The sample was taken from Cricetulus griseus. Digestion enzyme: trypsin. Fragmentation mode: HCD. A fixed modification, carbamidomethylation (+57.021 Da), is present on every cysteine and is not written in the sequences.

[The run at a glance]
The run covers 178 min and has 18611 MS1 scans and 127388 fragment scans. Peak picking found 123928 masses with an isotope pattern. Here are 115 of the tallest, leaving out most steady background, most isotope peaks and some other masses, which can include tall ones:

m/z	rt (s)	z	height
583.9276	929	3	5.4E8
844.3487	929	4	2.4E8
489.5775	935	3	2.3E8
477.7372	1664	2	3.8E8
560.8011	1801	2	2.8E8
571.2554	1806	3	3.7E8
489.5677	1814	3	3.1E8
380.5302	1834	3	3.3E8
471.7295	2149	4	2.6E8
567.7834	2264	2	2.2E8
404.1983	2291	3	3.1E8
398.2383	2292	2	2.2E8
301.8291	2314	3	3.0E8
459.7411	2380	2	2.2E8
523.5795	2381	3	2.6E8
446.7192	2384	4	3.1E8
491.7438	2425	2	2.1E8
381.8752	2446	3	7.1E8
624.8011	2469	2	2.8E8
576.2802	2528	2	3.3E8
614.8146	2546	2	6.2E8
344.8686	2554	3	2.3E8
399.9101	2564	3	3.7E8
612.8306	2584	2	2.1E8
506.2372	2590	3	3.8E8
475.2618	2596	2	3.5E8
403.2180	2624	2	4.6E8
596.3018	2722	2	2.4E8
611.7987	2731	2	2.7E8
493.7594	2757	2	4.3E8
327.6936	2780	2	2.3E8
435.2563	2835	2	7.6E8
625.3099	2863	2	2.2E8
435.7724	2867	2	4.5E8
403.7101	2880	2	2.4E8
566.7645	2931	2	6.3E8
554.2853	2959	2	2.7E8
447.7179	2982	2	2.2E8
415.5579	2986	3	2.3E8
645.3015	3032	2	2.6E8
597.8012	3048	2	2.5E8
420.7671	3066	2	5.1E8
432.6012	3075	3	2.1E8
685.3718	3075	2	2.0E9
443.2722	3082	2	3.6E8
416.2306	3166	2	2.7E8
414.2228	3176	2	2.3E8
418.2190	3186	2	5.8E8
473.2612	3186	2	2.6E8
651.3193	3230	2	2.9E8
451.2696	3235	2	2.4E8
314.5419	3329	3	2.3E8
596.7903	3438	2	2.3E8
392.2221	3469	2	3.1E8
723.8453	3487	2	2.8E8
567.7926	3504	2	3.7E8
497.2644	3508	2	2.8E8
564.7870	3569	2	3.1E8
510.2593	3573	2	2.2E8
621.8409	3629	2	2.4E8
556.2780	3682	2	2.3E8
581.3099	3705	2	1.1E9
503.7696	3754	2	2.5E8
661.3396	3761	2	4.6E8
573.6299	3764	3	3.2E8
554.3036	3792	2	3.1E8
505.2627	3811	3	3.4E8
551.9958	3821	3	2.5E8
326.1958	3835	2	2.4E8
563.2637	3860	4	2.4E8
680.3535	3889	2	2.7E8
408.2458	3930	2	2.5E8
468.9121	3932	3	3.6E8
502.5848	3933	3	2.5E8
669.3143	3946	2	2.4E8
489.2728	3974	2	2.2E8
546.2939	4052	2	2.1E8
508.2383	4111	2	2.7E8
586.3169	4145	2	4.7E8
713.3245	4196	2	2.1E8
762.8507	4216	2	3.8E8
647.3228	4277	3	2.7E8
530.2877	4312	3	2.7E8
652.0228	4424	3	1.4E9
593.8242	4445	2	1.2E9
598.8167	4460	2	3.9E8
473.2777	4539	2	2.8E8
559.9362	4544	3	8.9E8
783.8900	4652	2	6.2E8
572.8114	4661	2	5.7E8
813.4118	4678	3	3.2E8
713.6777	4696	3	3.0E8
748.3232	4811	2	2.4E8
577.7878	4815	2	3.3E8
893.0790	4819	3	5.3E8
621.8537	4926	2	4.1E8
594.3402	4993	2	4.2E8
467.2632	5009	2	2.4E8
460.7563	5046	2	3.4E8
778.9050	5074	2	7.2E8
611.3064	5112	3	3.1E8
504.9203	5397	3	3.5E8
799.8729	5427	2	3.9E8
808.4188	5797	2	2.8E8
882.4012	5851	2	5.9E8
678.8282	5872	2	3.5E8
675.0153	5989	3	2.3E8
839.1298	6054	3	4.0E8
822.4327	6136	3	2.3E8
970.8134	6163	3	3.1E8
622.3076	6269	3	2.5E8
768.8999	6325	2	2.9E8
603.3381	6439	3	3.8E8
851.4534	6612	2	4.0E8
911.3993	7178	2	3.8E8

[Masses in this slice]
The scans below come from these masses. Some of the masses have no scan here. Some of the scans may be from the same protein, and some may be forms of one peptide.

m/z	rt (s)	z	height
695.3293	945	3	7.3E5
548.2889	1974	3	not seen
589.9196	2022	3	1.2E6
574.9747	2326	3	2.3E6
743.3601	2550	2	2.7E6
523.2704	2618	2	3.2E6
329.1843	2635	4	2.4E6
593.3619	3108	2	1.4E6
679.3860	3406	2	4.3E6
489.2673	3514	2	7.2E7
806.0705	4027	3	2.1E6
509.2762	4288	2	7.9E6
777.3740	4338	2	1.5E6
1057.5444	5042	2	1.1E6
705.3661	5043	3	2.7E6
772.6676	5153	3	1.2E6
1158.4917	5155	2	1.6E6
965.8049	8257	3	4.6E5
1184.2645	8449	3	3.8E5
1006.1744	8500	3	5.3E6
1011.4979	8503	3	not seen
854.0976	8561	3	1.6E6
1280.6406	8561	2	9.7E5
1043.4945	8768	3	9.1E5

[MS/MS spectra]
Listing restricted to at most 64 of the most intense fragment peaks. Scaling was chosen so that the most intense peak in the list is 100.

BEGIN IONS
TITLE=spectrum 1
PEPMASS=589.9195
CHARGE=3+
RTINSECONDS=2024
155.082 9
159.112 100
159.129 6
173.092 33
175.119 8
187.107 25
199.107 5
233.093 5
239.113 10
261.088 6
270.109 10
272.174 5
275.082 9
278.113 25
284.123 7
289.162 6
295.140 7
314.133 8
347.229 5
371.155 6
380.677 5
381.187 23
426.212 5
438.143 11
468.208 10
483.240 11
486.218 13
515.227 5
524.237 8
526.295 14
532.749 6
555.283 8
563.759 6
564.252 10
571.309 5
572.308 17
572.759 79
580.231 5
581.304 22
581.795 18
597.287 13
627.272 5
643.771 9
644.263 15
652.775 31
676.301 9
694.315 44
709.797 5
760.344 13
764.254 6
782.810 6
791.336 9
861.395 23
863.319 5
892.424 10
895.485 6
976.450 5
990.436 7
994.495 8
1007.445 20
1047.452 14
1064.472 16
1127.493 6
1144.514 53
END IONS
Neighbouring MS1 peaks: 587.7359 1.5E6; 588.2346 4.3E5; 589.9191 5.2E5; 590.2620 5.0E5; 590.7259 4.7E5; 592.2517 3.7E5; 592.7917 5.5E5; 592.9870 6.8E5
What it could be:
- SVYNCPGETYNGHNR (confident, 99%)
Protein: Alpha-N-acetylglucosaminidase (Naglu, G3HLX3)
Fragment matches:
155.082  internal-PG
159.112  a2
175.119  y1
187.107  b2
275.082  internal-NC
278.113  internal-YN
284.123  internal-PGE
289.162  y2
380.677  y6(2+)
438.143  internal-YNC
483.240  y4
515.227  y9-H2O(2+)
524.237  y9(2+)
563.759  y10-H2O(2+)
564.252  y10-NH3(2+)
572.759  y10(2+)
597.287  y5
643.771  y11-H2O(2+)
644.263  y11-NH3(2+)
652.775  y11(2+)
709.797  y12(2+)
760.344  y6
782.810  y13-NH3(2+)
791.336  y13(2+)
861.395  y7
990.436  y8
1047.452  y9
1127.493  y10-NH3
1144.514  y10
Probably mixed in: HTAAPTDPTDGP (2+, m/z 590.27): y2 173.092, b2 239.113, b4 381.187, y5 486.218, b7 694.315, b10 1007.445

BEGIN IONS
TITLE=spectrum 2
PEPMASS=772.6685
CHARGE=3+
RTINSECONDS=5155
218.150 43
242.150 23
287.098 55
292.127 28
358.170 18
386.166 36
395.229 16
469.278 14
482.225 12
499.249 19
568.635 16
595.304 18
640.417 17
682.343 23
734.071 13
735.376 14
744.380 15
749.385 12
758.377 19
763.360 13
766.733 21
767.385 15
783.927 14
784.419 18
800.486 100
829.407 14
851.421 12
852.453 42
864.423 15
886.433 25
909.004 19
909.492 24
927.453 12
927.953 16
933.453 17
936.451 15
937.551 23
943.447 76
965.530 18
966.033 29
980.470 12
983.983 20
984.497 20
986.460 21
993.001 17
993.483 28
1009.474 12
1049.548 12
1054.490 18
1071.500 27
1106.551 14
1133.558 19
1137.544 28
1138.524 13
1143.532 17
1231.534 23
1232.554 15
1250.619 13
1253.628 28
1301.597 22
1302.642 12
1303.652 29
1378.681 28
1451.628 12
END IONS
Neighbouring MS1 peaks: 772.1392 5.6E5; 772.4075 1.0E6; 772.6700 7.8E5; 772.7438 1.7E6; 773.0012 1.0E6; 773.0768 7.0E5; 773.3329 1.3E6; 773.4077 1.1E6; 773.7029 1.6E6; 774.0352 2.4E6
What it could be:
- SDFSTAAGQGYCQGGFSAEFTK (probable, 90%)
Protein: Integrin alpha-5 (Itga5, A0A061IJ01)
Fragment matches:
395.229  y3
595.304  y5
682.343  y6
829.407  y7
886.433  y8
943.447  y9
1054.490  y10-NH3
1071.500  y10
1231.534  y11
1451.628  y13
Probably mixed in: DGNVLLHEMQIQHPTASLIAK (3+, m/z 772.41): y2 218.150, b3 287.098, b4 386.166, b5 499.249, y8 800.486, y9 937.551, b9 1009.474, b11 1250.619, b12 1378.681

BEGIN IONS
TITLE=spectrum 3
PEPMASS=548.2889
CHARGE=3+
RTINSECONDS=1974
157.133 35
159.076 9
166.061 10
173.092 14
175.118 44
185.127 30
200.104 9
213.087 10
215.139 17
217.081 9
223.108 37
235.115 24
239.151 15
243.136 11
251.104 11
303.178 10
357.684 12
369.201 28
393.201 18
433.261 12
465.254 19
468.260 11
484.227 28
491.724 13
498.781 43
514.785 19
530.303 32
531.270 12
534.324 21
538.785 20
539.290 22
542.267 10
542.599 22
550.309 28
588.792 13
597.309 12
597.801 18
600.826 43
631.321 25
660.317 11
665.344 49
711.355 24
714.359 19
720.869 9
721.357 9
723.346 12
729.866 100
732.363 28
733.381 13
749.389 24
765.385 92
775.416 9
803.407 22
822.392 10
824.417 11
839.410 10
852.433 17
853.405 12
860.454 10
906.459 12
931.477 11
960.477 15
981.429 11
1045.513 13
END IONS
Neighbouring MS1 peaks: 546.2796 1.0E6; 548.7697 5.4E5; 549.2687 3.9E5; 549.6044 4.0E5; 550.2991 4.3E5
What it could be:
- IAEETAVAQRPGGSTR (confident, 99%)
Protein: Golgin subfamily A member 1 (Golga1, G3HZI4)
Fragment matches:
157.133  a2
175.118  y1
185.127  b2
465.254  y9(2+)
514.785  y10(2+)
550.309  y11(2+)
600.826  y12(2+)
665.344  y13(2+)
714.359  b7
720.869  y14-H2O(2+)
721.357  y14-NH3(2+)
729.866  y14(2+)
765.385  y15(2+)
Probably mixed in: VRPDYTAQNLDHGR (3+, m/z 547.94): y3 369.201, y4 484.227, y5 597.309, b5 631.321, y6 711.355, b6 732.363, b7 803.407, y7 839.410

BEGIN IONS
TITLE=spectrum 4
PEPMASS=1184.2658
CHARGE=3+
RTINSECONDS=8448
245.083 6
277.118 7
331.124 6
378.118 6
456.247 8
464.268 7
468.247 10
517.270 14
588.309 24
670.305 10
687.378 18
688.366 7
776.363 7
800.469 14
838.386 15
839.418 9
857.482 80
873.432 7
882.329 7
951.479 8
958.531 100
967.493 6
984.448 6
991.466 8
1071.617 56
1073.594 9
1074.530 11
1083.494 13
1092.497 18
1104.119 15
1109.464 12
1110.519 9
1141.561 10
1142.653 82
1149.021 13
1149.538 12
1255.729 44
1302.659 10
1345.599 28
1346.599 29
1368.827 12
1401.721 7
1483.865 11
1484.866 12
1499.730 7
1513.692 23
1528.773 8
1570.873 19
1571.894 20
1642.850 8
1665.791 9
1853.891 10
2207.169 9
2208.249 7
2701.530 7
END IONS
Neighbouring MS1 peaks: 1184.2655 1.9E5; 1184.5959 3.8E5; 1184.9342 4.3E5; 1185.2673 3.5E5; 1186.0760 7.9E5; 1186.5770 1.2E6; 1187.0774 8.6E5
What it could be:
- MMDEFEVNIHVPAPELQSDIIAITGLVANLDR (confident, 99%)
Protein: Vigilin (Hdlbp, G3H4V0)
Fragment matches:
277.118  internal-EF
331.124  internal-QSD
378.118  b3
456.247  internal-EVNI
468.247  internal-PELQ
517.270  y4
588.309  y5
670.305  internal-PELQSD
687.378  y6
800.469  y7
857.482  y8
882.329  b7
958.531  y9
1071.617  y10
1083.494  b19-NH3(2+)
1109.464  b9
1142.653  y11
1255.729  y12
1345.599  b11
1346.599  b11 M+1
1368.827  y13
1483.865  y14
1484.866  y14 M+1
1513.692  b13
1570.873  y15

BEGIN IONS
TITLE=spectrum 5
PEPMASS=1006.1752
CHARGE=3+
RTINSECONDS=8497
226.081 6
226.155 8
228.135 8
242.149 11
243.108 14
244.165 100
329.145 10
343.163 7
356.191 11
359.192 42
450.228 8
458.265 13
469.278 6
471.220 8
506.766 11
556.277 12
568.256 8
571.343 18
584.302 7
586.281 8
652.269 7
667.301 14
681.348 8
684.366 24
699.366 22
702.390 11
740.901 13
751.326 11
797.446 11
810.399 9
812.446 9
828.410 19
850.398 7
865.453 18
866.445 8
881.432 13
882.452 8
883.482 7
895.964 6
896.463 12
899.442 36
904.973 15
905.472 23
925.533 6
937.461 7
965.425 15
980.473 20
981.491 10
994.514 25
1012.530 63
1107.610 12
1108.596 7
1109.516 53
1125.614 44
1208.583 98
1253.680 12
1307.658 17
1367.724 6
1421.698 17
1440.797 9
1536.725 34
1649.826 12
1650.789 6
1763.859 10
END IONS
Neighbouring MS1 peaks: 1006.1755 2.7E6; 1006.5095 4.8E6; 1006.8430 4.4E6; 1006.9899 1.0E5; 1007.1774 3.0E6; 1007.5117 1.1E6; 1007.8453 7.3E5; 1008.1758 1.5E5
What it could be:
- EAQKELEALIQNLDNVVEDYMLVDPK (confident, 99%)
Protein: Vigilin (Hdlbp, G3H4V0)
Fragment matches:
226.155  y2-H2O
228.135  internal-NL
242.149  internal-IQ
243.108  internal-QN
244.165  y2
329.145  b3
343.163  internal-NLD
356.191  internal-IQN
359.192  y3
450.228  b8(2+)
458.265  y4
469.278  internal-LIQN
471.220  internal-QNLD
506.766  b9(2+)
571.343  y5
586.281  b5
681.348  b6-H2O
684.366  b12(2+)
699.366  b6
702.390  y6
740.901  b13(2+)
810.399  b7-H2O
828.410  b7
865.453  y7
881.432  b8-H2O
895.964  b16-H2O(2+)
896.463  b16-NH3(2+)
899.442  b8
904.973  b16(2+)
905.472  b16(2+) M+1
937.461  y16-H2O(2+)
980.473  y8
994.514  b9-H2O
1012.530  b9
1107.610  b10-H2O
1108.596  b10-NH3
1109.516  y9
1125.614  b10
1208.583  y10
1253.680  b11
1307.658  y11
1367.724  b12
1421.698  y12
1536.725  y13
1649.826  y14
1763.859  y15

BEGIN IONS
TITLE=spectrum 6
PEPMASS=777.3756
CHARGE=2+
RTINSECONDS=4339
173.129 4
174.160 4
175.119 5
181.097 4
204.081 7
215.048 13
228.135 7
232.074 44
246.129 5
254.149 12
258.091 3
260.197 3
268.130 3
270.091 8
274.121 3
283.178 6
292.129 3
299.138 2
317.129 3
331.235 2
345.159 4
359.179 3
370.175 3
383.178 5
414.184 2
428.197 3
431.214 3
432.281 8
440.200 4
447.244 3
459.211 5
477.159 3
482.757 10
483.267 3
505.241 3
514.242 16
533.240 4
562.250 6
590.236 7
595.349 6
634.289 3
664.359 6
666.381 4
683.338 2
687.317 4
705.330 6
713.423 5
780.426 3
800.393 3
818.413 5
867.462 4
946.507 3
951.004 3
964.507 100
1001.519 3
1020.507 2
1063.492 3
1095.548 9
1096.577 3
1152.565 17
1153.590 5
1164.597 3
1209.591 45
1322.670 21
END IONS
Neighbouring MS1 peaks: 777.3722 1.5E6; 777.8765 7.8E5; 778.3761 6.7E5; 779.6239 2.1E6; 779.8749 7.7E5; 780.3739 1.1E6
What it could be:
- ACLGGMPSNAYTAIK (confident, 99%)
Protein: Cathepsin F (Ctsf, G3I4K2)
Fragment matches:
204.081  a2
228.135  internal-LGG
232.074  b2
246.129  internal-CL-CO
260.197  y2
274.121  internal-CL
331.235  y3
345.159  b3
432.281  y4
482.757  y9(2+)
562.250  a6
590.236  b6
595.349  y5
666.381  y6
780.426  y7
867.462  y8
946.507  y9-H2O
964.507  y9
1095.548  y10
1152.565  y11
1209.591  y12
1322.670  y13

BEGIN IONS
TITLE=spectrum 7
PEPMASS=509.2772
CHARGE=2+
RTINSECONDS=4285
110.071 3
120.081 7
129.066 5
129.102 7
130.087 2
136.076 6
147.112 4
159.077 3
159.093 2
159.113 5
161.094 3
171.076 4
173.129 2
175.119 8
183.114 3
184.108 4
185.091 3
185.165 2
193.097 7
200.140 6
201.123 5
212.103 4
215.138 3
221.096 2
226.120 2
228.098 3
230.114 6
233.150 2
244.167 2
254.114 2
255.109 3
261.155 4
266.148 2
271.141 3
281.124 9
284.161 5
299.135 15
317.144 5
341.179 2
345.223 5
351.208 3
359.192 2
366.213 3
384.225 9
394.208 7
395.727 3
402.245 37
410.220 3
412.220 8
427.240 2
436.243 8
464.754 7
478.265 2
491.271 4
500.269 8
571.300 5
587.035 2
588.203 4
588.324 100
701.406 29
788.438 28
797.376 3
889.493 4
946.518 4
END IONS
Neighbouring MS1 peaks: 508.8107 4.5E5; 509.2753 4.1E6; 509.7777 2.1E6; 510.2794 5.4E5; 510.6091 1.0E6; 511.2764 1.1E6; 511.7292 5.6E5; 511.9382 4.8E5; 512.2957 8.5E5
What it could be:
- AGTSIWGGLR (confident, 99%)
Protein: Integrin alpha-5 (Itga5, A0A061IJ01)
Fragment matches:
129.066  b2
159.077  internal-GT
159.093  imm W
173.129  internal-SI-CO
175.119  y1
183.114  internal-SI-H2O
201.123  internal-SI
212.103  b3-H2O
230.114  b3
299.135  b4-H2O
317.144  b4
345.223  y3
351.208  y6(2+)
359.192  internal-GTSI
402.245  y4
412.220  b5-H2O
436.243  y8-H2O(2+)
464.754  y9-H2O(2+)
500.269  parent-H2O(2+)
571.300  y5-NH3
588.324  y5
701.406  y6
788.438  y7
889.493  y8
946.518  y9

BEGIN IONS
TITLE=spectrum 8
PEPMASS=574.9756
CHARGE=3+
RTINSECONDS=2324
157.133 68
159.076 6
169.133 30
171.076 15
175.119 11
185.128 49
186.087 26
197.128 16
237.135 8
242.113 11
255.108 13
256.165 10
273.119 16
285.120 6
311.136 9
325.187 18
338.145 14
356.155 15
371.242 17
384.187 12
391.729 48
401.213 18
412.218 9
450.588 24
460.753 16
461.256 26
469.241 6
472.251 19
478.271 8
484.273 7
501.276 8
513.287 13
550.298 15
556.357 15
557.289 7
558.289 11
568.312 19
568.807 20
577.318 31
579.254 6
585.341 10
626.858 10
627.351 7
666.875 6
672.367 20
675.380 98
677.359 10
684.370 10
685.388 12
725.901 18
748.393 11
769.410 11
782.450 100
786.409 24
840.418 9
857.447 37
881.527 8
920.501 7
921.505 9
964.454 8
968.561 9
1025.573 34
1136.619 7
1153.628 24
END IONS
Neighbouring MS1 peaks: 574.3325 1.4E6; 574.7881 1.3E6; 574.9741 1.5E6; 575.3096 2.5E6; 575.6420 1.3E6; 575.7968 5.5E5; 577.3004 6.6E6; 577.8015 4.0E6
What it could be:
- GGASTPVQGSVPEGKPVR (confident, 99%)
Protein: ArfGAP with FG repeats 2 (A0A8C2MK64)
Fragment matches:
159.076  internal-AS
169.133  internal-PV-CO
175.119  y1
186.087  b3
197.128  internal-PV
255.108  b4-H2O
273.119  b4
325.187  internal-PVQ
356.155  b5-H2O
371.242  y3
391.729  y7(2+)
412.218  internal-PEGK
469.241  internal-PVQGS
513.287  y10(2+)
556.357  y5
568.312  y11-H2O(2+)
568.807  y11-NH3(2+)
577.318  y11(2+)
626.858  y12(2+)
666.875  y13-NH3(2+)
675.380  y13(2+)
685.388  y6
725.901  y14(2+)
769.410  y15(2+)
782.450  y7
881.527  y8
968.561  y9
1025.573  y10
1136.619  y11-NH3
1153.628  y11

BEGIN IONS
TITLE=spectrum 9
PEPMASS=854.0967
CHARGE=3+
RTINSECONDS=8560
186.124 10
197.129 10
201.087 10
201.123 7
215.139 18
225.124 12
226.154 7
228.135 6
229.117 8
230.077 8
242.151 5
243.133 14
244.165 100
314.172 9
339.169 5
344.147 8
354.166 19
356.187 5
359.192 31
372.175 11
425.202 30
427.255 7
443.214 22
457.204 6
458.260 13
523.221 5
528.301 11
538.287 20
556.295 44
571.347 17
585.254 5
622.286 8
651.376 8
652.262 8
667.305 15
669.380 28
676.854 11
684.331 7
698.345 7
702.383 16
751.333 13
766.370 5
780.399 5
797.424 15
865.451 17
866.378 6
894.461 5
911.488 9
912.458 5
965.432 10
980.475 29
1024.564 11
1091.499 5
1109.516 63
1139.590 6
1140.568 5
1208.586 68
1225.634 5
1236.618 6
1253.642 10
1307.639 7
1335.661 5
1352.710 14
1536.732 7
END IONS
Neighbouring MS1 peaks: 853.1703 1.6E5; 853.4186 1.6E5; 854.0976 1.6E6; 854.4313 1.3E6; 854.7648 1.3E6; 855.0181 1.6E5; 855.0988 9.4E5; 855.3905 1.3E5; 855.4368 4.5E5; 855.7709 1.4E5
Against scan 5, the neutral mass is about 456.24 Da lighter. The peaks in common include that scan's y5, y6, y7, y8, y9, y10, y11 and y13. Moved by the same mass: that scan's b6 to 243.133 (b2 here), b7 to 372.175 (b3 here), b8 to 443.214 (b4 here), b9 to 556.295 (b5 here), b10 to 669.380 (b6 here).
What it could be:
- ELEALIQNLDNVVEDYMLVDPK (confident, 99%)
Protein: Vigilin (Hdlbp, G3H4V0)
Fragment matches:
201.087  internal-EA
201.123  internal-LD-CO
215.139  a2
225.124  b2-H2O
226.154  y2-H2O
228.135  internal-NL
229.117  internal-LD
230.077  internal-DN
242.151  internal-IQ
243.133  b2
244.165  y2
314.172  internal-LEA
344.147  internal-VED
354.166  b3-H2O
359.192  y3
372.175  b3
425.202  b4-H2O
427.255  internal-LEAL
443.214  b4
457.204  internal-NLDN
458.260  y4
523.221  internal-DYML
528.301  a5
538.287  b5-H2O
556.295  b5
571.347  y5
651.376  b6-H2O
669.380  b6
702.383  y6
865.451  y7
894.461  b8-NH3
911.488  b8
980.475  y8
1024.564  b9
1091.499  y9-H2O
1109.516  y9
1139.590  b10
1208.586  y10
1225.634  a11
1236.618  b11-NH3
1253.642  b11
1307.639  y11
1335.661  b12-NH3
1352.710  b12
1536.732  y13

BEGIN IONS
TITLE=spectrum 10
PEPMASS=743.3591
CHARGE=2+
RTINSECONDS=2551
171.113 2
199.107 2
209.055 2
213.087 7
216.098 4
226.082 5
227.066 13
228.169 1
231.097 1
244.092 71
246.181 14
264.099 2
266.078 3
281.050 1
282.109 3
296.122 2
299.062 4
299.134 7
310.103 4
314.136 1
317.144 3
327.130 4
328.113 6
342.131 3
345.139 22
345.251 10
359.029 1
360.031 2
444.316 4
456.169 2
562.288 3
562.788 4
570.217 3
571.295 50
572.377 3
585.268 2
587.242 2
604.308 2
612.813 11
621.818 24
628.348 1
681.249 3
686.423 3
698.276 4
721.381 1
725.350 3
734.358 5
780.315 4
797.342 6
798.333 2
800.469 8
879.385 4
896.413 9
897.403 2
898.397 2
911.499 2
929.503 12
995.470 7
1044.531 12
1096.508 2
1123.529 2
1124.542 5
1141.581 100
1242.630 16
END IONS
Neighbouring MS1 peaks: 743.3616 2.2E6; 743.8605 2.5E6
What it could be:
- DQTPDENNQVVVK (confident, 99%)
Protein: Insulin-like growth factor 2 mRNA binding protein 3 (Igf2bp3, A0A8C2M2G3)
Fragment matches:
171.113  internal-TP-CO
199.107  internal-TP
213.087  internal-PD
216.098  a2
226.082  b2-H2O
227.066  b2-NH3
228.169  y2-H2O
244.092  b2
246.181  y2
296.122  internal-TPD-H2O
314.136  internal-TPD
317.144  a3
327.130  b3-H2O
328.113  b3-NH3
342.131  internal-PDE
345.139  b3
345.251  y3
444.316  y4
456.169  internal-PDEN
562.288  y10-H2O(2+)
562.788  y10-NH3(2+)
570.217  internal-PDENN
571.295  y10(2+)
572.377  y5
612.813  y11-H2O(2+)
621.818  y11(2+)
686.423  y6
698.276  internal-PDENNQ
734.358  parent-H2O(2+)
800.469  y7
911.499  y8-H2O
929.503  y8
1044.531  y9
1141.581  y10
1242.630  y11

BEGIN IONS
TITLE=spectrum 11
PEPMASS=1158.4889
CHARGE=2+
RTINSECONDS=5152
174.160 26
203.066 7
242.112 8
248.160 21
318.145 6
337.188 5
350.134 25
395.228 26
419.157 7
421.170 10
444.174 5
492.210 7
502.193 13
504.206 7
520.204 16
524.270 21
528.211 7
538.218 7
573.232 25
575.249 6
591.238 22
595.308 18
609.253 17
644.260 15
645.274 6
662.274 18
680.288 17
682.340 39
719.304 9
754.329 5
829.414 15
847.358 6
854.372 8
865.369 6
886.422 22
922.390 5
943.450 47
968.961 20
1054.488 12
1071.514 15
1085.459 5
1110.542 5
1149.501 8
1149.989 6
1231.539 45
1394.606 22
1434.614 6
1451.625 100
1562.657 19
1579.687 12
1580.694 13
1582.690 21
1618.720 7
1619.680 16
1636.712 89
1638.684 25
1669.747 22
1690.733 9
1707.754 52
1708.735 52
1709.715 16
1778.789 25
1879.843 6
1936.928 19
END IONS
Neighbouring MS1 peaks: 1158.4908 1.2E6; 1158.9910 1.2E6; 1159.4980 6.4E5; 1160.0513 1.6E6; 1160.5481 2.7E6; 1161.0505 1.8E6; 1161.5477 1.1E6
The same neutral mass as scan 2, at another charge and at about the same time. The peaks in common include scan 2's y5, y6, y7, y8, y9, y10, y11 and y13.
What it could be:
- SDFSTAAGQGYCQGGFSAEFTK (confident, 99%)
Protein: Integrin alpha-5 (Itga5, A0A061IJ01)
Fragment matches:
203.066  b2
248.160  y2
350.134  b3
395.228  y3
419.157  b4-H2O
520.204  b5-H2O
524.270  y4
538.218  b5
591.238  b6-H2O
595.308  y5
609.253  b6
662.274  b7-H2O
680.288  b7
682.340  y6
719.304  b8-H2O
829.414  y7
847.358  b9-H2O
854.372  y16(2+)
865.369  b9
886.422  y8
922.390  b10
943.450  y9
1054.488  y10-NH3
1071.514  y10
1085.459  b11
1149.501  parent-H2O(2+)
1149.989  parent-NH3(2+)
1231.539  y11
1394.606  y12
1434.614  y13-NH3
1451.625  y13
1562.657  y14-NH3
1579.687  y14
1580.694  y14 M+1
1619.680  y15-NH3
1636.712  y15
1690.733  y16-NH3
1707.754  y16
1778.789  y17
1879.843  y18

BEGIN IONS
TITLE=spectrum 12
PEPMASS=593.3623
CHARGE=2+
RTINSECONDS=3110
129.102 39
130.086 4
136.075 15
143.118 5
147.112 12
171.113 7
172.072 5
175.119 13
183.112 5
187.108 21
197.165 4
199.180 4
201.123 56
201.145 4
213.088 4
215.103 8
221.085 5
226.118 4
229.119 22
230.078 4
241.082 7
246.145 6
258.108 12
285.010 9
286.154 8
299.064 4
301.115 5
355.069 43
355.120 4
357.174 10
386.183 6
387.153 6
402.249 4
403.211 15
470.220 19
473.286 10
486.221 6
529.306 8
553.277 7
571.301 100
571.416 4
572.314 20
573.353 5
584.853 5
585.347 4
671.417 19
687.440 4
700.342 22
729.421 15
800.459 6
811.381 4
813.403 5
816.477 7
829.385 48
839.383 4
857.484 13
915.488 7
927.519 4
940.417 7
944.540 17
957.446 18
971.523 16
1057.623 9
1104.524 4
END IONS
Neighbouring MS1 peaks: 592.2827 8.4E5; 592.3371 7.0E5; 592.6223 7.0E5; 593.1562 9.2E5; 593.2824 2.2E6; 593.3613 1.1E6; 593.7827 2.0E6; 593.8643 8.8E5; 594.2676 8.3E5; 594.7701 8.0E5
What it could be:
- KIQEILSQVK (probable, 90%)
Protein: Insulin-like growth factor 2 mRNA binding protein 3 (Igf2bp3, A0A8C2M2G3)
Fragment matches:
129.102  y1-H2O
130.086  y1-NH3
147.112  y1
529.306  y9(2+)
584.853  parent-NH3(2+)
687.440  y6
816.477  y7
927.519  y8-NH3
944.540  y8
1057.623  y9
Probably mixed in: DLQEEPAPMR (2+, m/z 593.28): y1 175.119, b2 229.119, b3 357.174, y3 403.211, y5 571.301, y6 700.342, y7 829.385, y8 957.446

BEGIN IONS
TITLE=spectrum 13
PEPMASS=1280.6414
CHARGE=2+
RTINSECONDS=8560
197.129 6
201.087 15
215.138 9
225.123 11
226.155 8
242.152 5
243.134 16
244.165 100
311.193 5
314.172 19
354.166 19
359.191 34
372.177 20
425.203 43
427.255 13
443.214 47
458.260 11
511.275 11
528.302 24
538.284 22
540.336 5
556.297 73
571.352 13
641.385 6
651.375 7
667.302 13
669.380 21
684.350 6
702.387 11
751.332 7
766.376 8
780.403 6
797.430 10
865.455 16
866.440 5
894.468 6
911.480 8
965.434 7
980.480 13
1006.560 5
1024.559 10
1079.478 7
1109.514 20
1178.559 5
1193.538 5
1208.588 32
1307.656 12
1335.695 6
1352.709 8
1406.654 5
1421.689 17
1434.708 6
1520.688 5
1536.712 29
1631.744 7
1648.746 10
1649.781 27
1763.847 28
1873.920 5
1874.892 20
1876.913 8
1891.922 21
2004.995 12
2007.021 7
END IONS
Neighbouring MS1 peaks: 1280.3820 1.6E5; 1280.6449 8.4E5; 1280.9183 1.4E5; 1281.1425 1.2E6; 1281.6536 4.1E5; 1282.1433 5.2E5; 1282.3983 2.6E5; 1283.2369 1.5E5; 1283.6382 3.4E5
Same neutral mass as scan 9, in a different charge state and at about the same time. Recurring here: that scan's y5, y6, y7, y8, y9, y10, y11 and y13.
What it could be:
- ELEALIQNLDNVVEDYMLVDPK (confident, 99%)
Protein: Vigilin (Hdlbp, G3H4V0)
Fragment matches:
201.087  internal-EA
215.138  a2
225.123  b2-H2O
226.155  y2-H2O
243.134  b2
244.165  y2
314.172  internal-LEA
354.166  b3-H2O
359.191  y3
372.177  b3
425.203  b4-H2O
427.255  internal-LEAL
443.214  b4
458.260  y4
528.302  a5
538.284  b5-H2O
556.297  b5
571.352  y5
641.385  a6
651.375  b6-H2O
669.380  b6
702.387  y6
780.403  b7-NH3
797.430  b7
865.455  y7
894.468  b8-NH3
911.480  b8
980.480  y8
1006.560  b9-H2O
1024.559  b9
1109.514  y9
1208.588  y10
1307.656  y11
1335.695  b12-NH3
1352.709  b12
1421.689  y12
1536.712  y13
1649.781  y14
1763.847  y15
1873.920  y16-H2O
1874.892  y16-NH3
1891.922  y16
2004.995  y17

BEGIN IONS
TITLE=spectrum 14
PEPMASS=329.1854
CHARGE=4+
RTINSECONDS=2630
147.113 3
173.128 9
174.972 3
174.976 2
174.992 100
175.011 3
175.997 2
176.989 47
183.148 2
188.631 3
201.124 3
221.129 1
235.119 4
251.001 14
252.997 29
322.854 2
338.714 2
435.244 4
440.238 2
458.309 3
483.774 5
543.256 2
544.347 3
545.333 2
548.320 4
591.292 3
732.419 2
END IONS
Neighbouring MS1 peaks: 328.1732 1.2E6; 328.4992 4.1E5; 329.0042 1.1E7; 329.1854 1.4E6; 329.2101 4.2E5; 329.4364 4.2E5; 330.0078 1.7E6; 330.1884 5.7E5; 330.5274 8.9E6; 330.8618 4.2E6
What it could be:
- FTVPHLQDTKK (probable, 90%)
Protein: Integrin alpha-5 (Itga5, A0A061IJ01)
Fragment matches:
147.113  y1
188.631  y3(2+)
221.129  a2
322.854  y8(3+)
435.244  y7(2+)
483.774  y8(2+)
732.419  y6

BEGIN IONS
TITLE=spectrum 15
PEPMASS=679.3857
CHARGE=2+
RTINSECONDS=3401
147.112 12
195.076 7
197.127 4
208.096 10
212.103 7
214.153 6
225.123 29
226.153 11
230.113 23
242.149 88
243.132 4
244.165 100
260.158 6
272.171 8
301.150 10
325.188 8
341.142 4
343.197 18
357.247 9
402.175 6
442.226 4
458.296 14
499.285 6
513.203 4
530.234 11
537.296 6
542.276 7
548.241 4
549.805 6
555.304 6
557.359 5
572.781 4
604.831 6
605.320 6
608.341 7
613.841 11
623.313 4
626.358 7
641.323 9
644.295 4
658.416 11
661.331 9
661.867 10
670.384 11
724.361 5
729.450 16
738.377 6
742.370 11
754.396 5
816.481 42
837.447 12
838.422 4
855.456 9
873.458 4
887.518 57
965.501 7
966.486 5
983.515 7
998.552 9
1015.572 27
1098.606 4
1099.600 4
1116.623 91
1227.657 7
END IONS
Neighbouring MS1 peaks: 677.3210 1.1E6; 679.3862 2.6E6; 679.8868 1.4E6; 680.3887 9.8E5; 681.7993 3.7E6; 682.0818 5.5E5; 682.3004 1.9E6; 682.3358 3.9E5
What it could be:
- LQTQASATVTIPK (confident, 99%)
Protein: Vigilin (Hdlbp, G3H4V0)
Fragment matches:
147.112  y1
212.103  internal-QT-H2O
214.153  a2
225.123  b2-NH3
226.153  y2-H2O
230.113  internal-QT
242.149  b2
244.165  y2
301.150  internal-TQA
325.188  b3-H2O
343.197  b3
357.247  y3
458.296  y4
499.285  y10-H2O(2+)
549.805  y11-H2O(2+)
613.841  y12-H2O(2+)
658.416  y6
670.384  parent-H2O(2+)
729.450  y7
816.481  y8
887.518  y9
983.515  b10-H2O
998.552  y10-NH3
1015.572  y10
1098.606  y11-H2O
1099.600  y11-NH3
1116.623  y11
1227.657  y12-NH3

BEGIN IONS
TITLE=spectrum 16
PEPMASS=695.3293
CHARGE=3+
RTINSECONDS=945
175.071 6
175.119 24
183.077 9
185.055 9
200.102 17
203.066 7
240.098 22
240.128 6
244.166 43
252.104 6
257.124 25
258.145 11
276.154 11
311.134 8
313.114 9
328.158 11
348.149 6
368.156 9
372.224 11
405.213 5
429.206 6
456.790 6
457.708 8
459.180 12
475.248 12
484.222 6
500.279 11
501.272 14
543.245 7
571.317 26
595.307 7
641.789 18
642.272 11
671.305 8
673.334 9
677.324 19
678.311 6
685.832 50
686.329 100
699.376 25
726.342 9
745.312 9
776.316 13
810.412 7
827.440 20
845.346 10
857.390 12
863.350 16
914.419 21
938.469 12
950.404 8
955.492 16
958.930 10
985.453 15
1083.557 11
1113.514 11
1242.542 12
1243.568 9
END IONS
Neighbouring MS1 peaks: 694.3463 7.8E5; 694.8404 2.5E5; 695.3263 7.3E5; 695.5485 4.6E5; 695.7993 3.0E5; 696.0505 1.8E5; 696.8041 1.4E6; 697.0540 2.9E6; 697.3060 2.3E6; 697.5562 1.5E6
What it could be:
- DSQQSAQQQQQQQAQQPK (confident, 99%)
Protein: Cyclin-K (Ccnk, A0A9J7K660)
Fragment matches:
175.071  a2
185.055  b2-H2O
203.066  b2
244.166  y2
313.114  b3-H2O
372.224  y3
459.180  b4
500.279  y4
571.317  y5
699.376  y6
745.312  b7
810.412  y7-NH3
827.440  y7
938.469  y8-NH3
955.492  y8
1083.557  y9
Probably mixed in: QREEEIEAQEK (2+, m/z 694.84): y2 276.154, y4 475.248, b7 914.419, b8 985.453, b9 1113.514

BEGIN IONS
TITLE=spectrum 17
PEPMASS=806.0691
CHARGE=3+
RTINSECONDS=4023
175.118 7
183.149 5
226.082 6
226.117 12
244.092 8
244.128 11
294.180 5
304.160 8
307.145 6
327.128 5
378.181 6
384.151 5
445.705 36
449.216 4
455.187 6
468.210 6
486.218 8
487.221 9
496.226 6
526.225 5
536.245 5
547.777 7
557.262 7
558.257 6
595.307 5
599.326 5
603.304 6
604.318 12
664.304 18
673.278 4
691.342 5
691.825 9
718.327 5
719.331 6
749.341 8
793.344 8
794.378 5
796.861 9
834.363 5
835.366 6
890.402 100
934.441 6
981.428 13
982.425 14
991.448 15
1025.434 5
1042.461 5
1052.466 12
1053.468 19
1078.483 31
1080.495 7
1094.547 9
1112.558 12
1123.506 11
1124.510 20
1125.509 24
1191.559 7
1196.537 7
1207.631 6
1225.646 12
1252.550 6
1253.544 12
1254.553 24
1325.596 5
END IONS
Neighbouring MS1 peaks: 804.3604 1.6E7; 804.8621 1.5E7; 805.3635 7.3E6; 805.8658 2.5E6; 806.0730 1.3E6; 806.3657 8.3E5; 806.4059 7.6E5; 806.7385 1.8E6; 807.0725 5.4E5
What it could be:
- ENTGAAEKPITILSTPEGASAACK (confident, 99%)
Protein: Insulin-like growth factor 2 mRNA binding protein 3 (Igf2bp3, A0A8C2M2G3)
Fragment matches:
226.082  b2-H2O
244.092  b2
307.145  y2
327.128  b3-H2O
378.181  y3
384.151  b4-H2O
445.705  y9(2+)
449.216  y4
455.187  b5-H2O
487.221  y10-H2O(2+)
496.226  y10(2+)
526.225  b6-H2O
536.245  y5
547.777  b11-H2O(2+)
604.318  b12-H2O(2+)
664.304  y7
673.278  b7
793.344  y8
890.402  y9
991.448  y10
1078.483  y11
1094.547  b11-H2O
1112.558  b11
1191.559  y12
1207.631  b12-H2O
1225.646  b12

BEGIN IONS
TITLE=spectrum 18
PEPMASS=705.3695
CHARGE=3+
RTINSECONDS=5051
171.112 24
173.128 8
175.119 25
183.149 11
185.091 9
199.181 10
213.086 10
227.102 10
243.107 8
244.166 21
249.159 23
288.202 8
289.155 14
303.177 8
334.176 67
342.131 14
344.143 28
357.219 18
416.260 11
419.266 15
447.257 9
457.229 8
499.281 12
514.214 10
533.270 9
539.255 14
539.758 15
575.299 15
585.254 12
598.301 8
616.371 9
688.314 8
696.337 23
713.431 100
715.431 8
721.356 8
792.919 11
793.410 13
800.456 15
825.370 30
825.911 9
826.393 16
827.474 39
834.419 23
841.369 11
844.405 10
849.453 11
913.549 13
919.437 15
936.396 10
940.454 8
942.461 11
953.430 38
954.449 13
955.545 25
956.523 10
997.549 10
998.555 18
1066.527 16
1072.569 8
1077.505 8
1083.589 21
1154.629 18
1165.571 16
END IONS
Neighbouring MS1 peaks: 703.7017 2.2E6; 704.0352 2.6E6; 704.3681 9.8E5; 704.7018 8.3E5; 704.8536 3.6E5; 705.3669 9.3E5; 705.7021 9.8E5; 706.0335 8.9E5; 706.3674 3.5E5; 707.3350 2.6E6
What it could be:
- VAYIPDETAAQQNPSLQLR (probable, 90%)
Protein: Insulin-like growth factor 2 mRNA binding protein 3 (Igf2bp3, A0A8C2M2G3)
Fragment matches:
171.112  b2
175.119  y1
288.202  y2
334.176  b3
342.131  internal-PDE
357.219  y6(2+)
416.260  y3
419.266  a4
447.257  b4
514.214  internal-PDETA
585.254  internal-PDETAA
616.371  y5
713.431  y6
825.911  y15-NH3(2+)
827.474  y7
834.419  y15(2+)
942.461  b9-H2O
1083.589  y9
1154.629  y10

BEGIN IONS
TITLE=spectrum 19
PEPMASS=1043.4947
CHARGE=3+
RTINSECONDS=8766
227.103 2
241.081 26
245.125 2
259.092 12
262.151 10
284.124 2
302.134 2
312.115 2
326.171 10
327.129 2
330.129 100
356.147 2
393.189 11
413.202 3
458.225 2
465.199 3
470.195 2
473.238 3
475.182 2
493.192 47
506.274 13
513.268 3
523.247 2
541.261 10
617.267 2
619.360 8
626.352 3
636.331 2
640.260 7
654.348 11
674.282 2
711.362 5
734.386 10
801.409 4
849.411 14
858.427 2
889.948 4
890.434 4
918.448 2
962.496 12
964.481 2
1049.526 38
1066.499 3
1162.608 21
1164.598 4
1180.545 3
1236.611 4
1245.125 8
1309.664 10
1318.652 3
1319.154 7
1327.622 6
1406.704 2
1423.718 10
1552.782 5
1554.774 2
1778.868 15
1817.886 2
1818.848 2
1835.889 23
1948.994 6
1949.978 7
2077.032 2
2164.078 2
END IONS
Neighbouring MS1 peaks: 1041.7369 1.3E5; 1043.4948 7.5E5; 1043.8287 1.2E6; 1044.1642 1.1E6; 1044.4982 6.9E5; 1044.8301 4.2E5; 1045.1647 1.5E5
What it could be:
- [Acetyl]-SEAYFPVESGALGPEENFLSLDDILMSR (confident, 99%)
Protein: DNA replication complex GINS protein PSF3 (Gins3, G3I2X6)
Fragment matches:
227.103  internal-PE
241.081  b2-H2O
245.125  y2-NH3
259.092  b2
262.151  y2
284.124  internal-GPE
302.134  a3
312.115  b3-H2O
326.171  internal-PVE
330.129  b3
356.147  internal-PEE
393.189  y3
413.202  internal-PVES
465.199  a4
473.238  y8-NH3(2+)
475.182  b4-H2O
493.192  b4
506.274  y4
541.261  internal-PVESGA
619.360  y5
640.260  b5
734.386  y6
849.411  y7
889.948  y15(2+)
918.448  y16(2+)
962.496  y8
1049.526  y9
1162.608  y10
1236.611  y23-NH3(2+)
1245.125  y23(2+)
1309.664  y11
1318.652  y24(2+)
1319.154  y24(2+) M+1
1406.704  y12-NH3
1423.718  y12
1552.782  y13
1778.868  y15
1817.886  y16-H2O
1818.848  y16-NH3
1835.889  y16
1948.994  y17
2077.032  y19
2164.078  y20

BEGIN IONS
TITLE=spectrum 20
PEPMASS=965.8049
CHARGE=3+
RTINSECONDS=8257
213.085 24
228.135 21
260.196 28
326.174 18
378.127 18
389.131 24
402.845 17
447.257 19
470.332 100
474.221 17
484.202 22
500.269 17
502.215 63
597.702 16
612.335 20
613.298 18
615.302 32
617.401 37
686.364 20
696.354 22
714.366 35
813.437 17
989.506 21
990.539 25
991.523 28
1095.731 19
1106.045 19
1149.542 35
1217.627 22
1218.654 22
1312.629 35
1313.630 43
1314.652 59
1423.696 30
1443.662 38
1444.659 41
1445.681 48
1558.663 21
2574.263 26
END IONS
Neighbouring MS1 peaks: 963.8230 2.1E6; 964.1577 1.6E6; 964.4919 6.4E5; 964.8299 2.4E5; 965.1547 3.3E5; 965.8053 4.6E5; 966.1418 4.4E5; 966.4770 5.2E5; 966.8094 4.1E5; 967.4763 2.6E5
What it could be:
- DGDTLIVVSNPDLLMYCDQEFPILK (probable, 90%)
Protein: Phosphatidylinositol-glycan biosynthesis class X protein (Pigx, A0A9J7GXL5)
Fragment matches:
213.085  internal-PD
260.196  y2
389.131  b4
470.332  y4
474.221  a5
484.202  b5-H2O
502.215  b5
615.302  b6
617.401  y5
696.354  b7-H2O
714.366  b7
813.437  b8
1149.542  y9
1312.629  y10
1313.630  y10 M+1
1443.662  y11
1444.659  y11 M+1

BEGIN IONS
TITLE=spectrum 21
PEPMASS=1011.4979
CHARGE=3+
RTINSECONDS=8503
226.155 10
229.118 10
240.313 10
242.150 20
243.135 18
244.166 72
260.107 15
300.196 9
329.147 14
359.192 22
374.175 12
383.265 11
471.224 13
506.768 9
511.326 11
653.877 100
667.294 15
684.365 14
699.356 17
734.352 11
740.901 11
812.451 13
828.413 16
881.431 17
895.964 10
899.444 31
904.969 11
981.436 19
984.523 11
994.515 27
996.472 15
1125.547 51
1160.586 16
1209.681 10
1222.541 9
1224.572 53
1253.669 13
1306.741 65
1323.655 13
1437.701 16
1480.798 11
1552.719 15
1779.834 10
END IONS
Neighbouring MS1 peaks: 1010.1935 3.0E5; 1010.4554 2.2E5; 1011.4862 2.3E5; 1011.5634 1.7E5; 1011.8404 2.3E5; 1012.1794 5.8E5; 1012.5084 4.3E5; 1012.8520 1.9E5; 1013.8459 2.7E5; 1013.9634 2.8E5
Compared with scan 5, this peptide measures about 15.97 Da heavier. Shared peaks include that scan's b8, b9(2+), b11, b12(2+), b13(2+), b16(2+), y2 and y3. Moved by the same mass: that scan's y7 to 881.431, y10 to 1224.572, y11 to 1323.655, y13 to 1552.719, y15 to 1779.834.
What it could be:
- EAQKELEALIQNLDNVVEDYM[Oxidation]LVDPK (probable, 90%)
Protein: Vigilin (Hdlbp, G3H4V0)
Fragment matches:
226.155  y2-H2O
229.118  internal-LD
242.150  internal-IQ
243.135  internal-EL
244.166  y2
329.147  b3
359.192  y3
506.768  b9(2+)
684.365  b12(2+)
699.356  b6
740.901  b13(2+)
828.413  b7
881.431  y7
895.964  b16-H2O(2+)
899.444  b8
904.969  b16(2+)
994.515  b9-H2O
996.472  y8
1160.586  y10-CH4SO
1224.572  y10
1253.669  b11
1323.655  y11
1437.701  y12
1480.798  b13
1552.719  y13
1779.834  y15

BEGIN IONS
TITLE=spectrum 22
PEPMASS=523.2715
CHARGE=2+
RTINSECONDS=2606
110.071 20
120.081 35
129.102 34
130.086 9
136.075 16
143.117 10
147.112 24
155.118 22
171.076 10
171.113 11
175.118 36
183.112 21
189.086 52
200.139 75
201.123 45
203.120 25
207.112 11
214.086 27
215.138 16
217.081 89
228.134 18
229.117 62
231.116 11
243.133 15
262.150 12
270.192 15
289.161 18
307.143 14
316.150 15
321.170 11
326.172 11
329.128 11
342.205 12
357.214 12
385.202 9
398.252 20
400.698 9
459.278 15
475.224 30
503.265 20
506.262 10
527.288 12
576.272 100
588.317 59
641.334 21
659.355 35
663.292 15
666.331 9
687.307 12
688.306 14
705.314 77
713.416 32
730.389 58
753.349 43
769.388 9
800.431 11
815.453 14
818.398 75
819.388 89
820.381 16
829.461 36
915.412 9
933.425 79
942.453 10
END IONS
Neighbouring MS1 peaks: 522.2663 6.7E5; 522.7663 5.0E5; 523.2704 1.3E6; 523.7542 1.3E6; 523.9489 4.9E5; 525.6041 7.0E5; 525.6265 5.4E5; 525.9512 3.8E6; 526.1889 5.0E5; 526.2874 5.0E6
What it could be:
- SEVAAPCALK (confident, 99%)
Protein: Phosphatidylinositol-glycan biosynthesis class X protein (Pigx, A0A9J7GXL5)
Fragment matches:
129.102  y1-H2O
130.086  y1-NH3
147.112  y1
189.086  a2
217.081  b2
316.150  b3
329.128  internal-APC
588.317  y5
659.355  y6
730.389  y7
829.461  y8

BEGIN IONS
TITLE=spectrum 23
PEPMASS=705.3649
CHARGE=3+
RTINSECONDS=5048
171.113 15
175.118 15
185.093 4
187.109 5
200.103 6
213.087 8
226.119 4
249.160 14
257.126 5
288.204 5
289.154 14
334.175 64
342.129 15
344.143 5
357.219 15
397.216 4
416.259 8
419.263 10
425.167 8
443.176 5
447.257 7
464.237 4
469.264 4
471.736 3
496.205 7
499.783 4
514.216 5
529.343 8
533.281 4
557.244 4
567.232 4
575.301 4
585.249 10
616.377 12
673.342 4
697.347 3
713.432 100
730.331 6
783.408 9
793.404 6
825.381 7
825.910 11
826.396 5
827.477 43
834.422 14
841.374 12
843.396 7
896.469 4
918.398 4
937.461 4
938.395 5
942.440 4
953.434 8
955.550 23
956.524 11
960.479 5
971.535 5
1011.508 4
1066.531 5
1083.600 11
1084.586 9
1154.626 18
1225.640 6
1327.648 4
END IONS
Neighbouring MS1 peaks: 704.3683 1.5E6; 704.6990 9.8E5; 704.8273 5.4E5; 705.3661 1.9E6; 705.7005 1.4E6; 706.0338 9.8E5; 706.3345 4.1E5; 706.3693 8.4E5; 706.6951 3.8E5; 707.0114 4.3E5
The same precursor as scan 18 and at about the same time. Recurring here: that scan's y3, y5, y6, y6(2+), y7, y9, y10 and y15(2+).
What it could be:
- VAYIPDETAAQQNPSLQLR (confident, 99%)
Protein: Insulin-like growth factor 2 mRNA binding protein 3 (Igf2bp3, A0A8C2M2G3)
Fragment matches:
171.113  b2
175.118  y1
185.093  internal-PS
200.103  internal-AQ
213.087  internal-PD
257.126  internal-QQ
288.204  y2
334.175  b3
342.129  internal-PDE
357.219  y6(2+)
416.259  y3
419.263  a4
443.176  internal-PDET
447.257  b4
469.264  y8-H2O(2+)
514.216  internal-PDETA
529.343  y4
585.249  internal-PDETAA
616.377  y5
713.432  y6
825.910  y15-NH3(2+)
827.477  y7
834.422  y15(2+)
942.440  b9-H2O
955.550  y8
960.479  b9
1083.600  y9
1154.626  y10
1225.640  y11

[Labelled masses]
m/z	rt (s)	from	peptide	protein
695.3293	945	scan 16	DSQQSAQQQQQQQAQQPK	Ccnk
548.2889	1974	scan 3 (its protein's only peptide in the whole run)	IAEETAVAQRPGGSTR	Golga1 (rests on one peptide)
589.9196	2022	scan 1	SVYNCPGETYNGHNR	Naglu
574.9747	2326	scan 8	GGASTPVQGSVPEGKPVR	ArfGAP with FG repeats 2 (A0A8C2MK64)
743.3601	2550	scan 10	DQTPDENNQVVVK	Igf2bp3
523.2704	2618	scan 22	SEVAAPCALK	Pigx
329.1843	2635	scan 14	FTVPHLQDTKK	Itga5
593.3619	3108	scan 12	KIQEILSQVK	Igf2bp3
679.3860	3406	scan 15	LQTQASATVTIPK	Hdlbp
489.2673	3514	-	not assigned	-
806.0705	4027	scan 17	ENTGAAEKPITILSTPEGASAACK	Igf2bp3
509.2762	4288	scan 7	AGTSIWGGLR	Itga5
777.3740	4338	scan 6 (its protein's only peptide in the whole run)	ACLGGMPSNAYTAIK	Ctsf (rests on one peptide)
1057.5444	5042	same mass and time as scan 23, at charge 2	VAYIPDETAAQQNPSLQLR	Igf2bp3
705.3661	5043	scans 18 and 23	VAYIPDETAAQQNPSLQLR	Igf2bp3
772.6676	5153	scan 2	SDFSTAAGQGYCQGGFSAEFTK	Itga5
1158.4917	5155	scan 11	SDFSTAAGQGYCQGGFSAEFTK	Itga5
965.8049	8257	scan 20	DGDTLIVVSNPDLLMYCDQEFPILK	Pigx
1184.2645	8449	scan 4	MMDEFEVNIHVPAPELQSDIIAITGLVANLDR	Hdlbp
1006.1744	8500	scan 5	EAQKELEALIQNLDNVVEDYMLVDPK	Hdlbp
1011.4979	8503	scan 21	EAQKELEALIQNLDNVVEDYM[Oxidation]LVDPK	Hdlbp
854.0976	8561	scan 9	ELEALIQNLDNVVEDYMLVDPK	Hdlbp
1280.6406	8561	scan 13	ELEALIQNLDNVVEDYMLVDPK	Hdlbp
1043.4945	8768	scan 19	[Acetyl]-SEAYFPVESGALGPEENFLSLDDILMSR	Gins3

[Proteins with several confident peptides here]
- Scans 2, 7, 11 and 14: 3 peptides of Integrin alpha-5 (Itga5, A0A061IJ01). These scans cover residues 197-218 and 742-762 of its 1053 residues.
- Scans 4, 5, 9, 13, 15 and 21: 4 peptides of Vigilin (Hdlbp, G3H4V0). These scans cover residues 147-159, 785-810 and 998-1029 of its 1268 residues.
- Scans 10, 12, 17, 18 and 23: 4 peptides of Insulin-like growth factor 2 mRNA binding protein 3 (Igf2bp3, A0A8C2M2G3). These scans cover residues 151-169, 235-258, 526-538 and 552-561 of its 579 residues.
- Scans 20 and 22: 2 peptides of Phosphatidylinositol-glycan biosynthesis class X protein (Pigx, A0A9J7GXL5). These scans cover residues 207-231 and 236-245 of its 306 residues.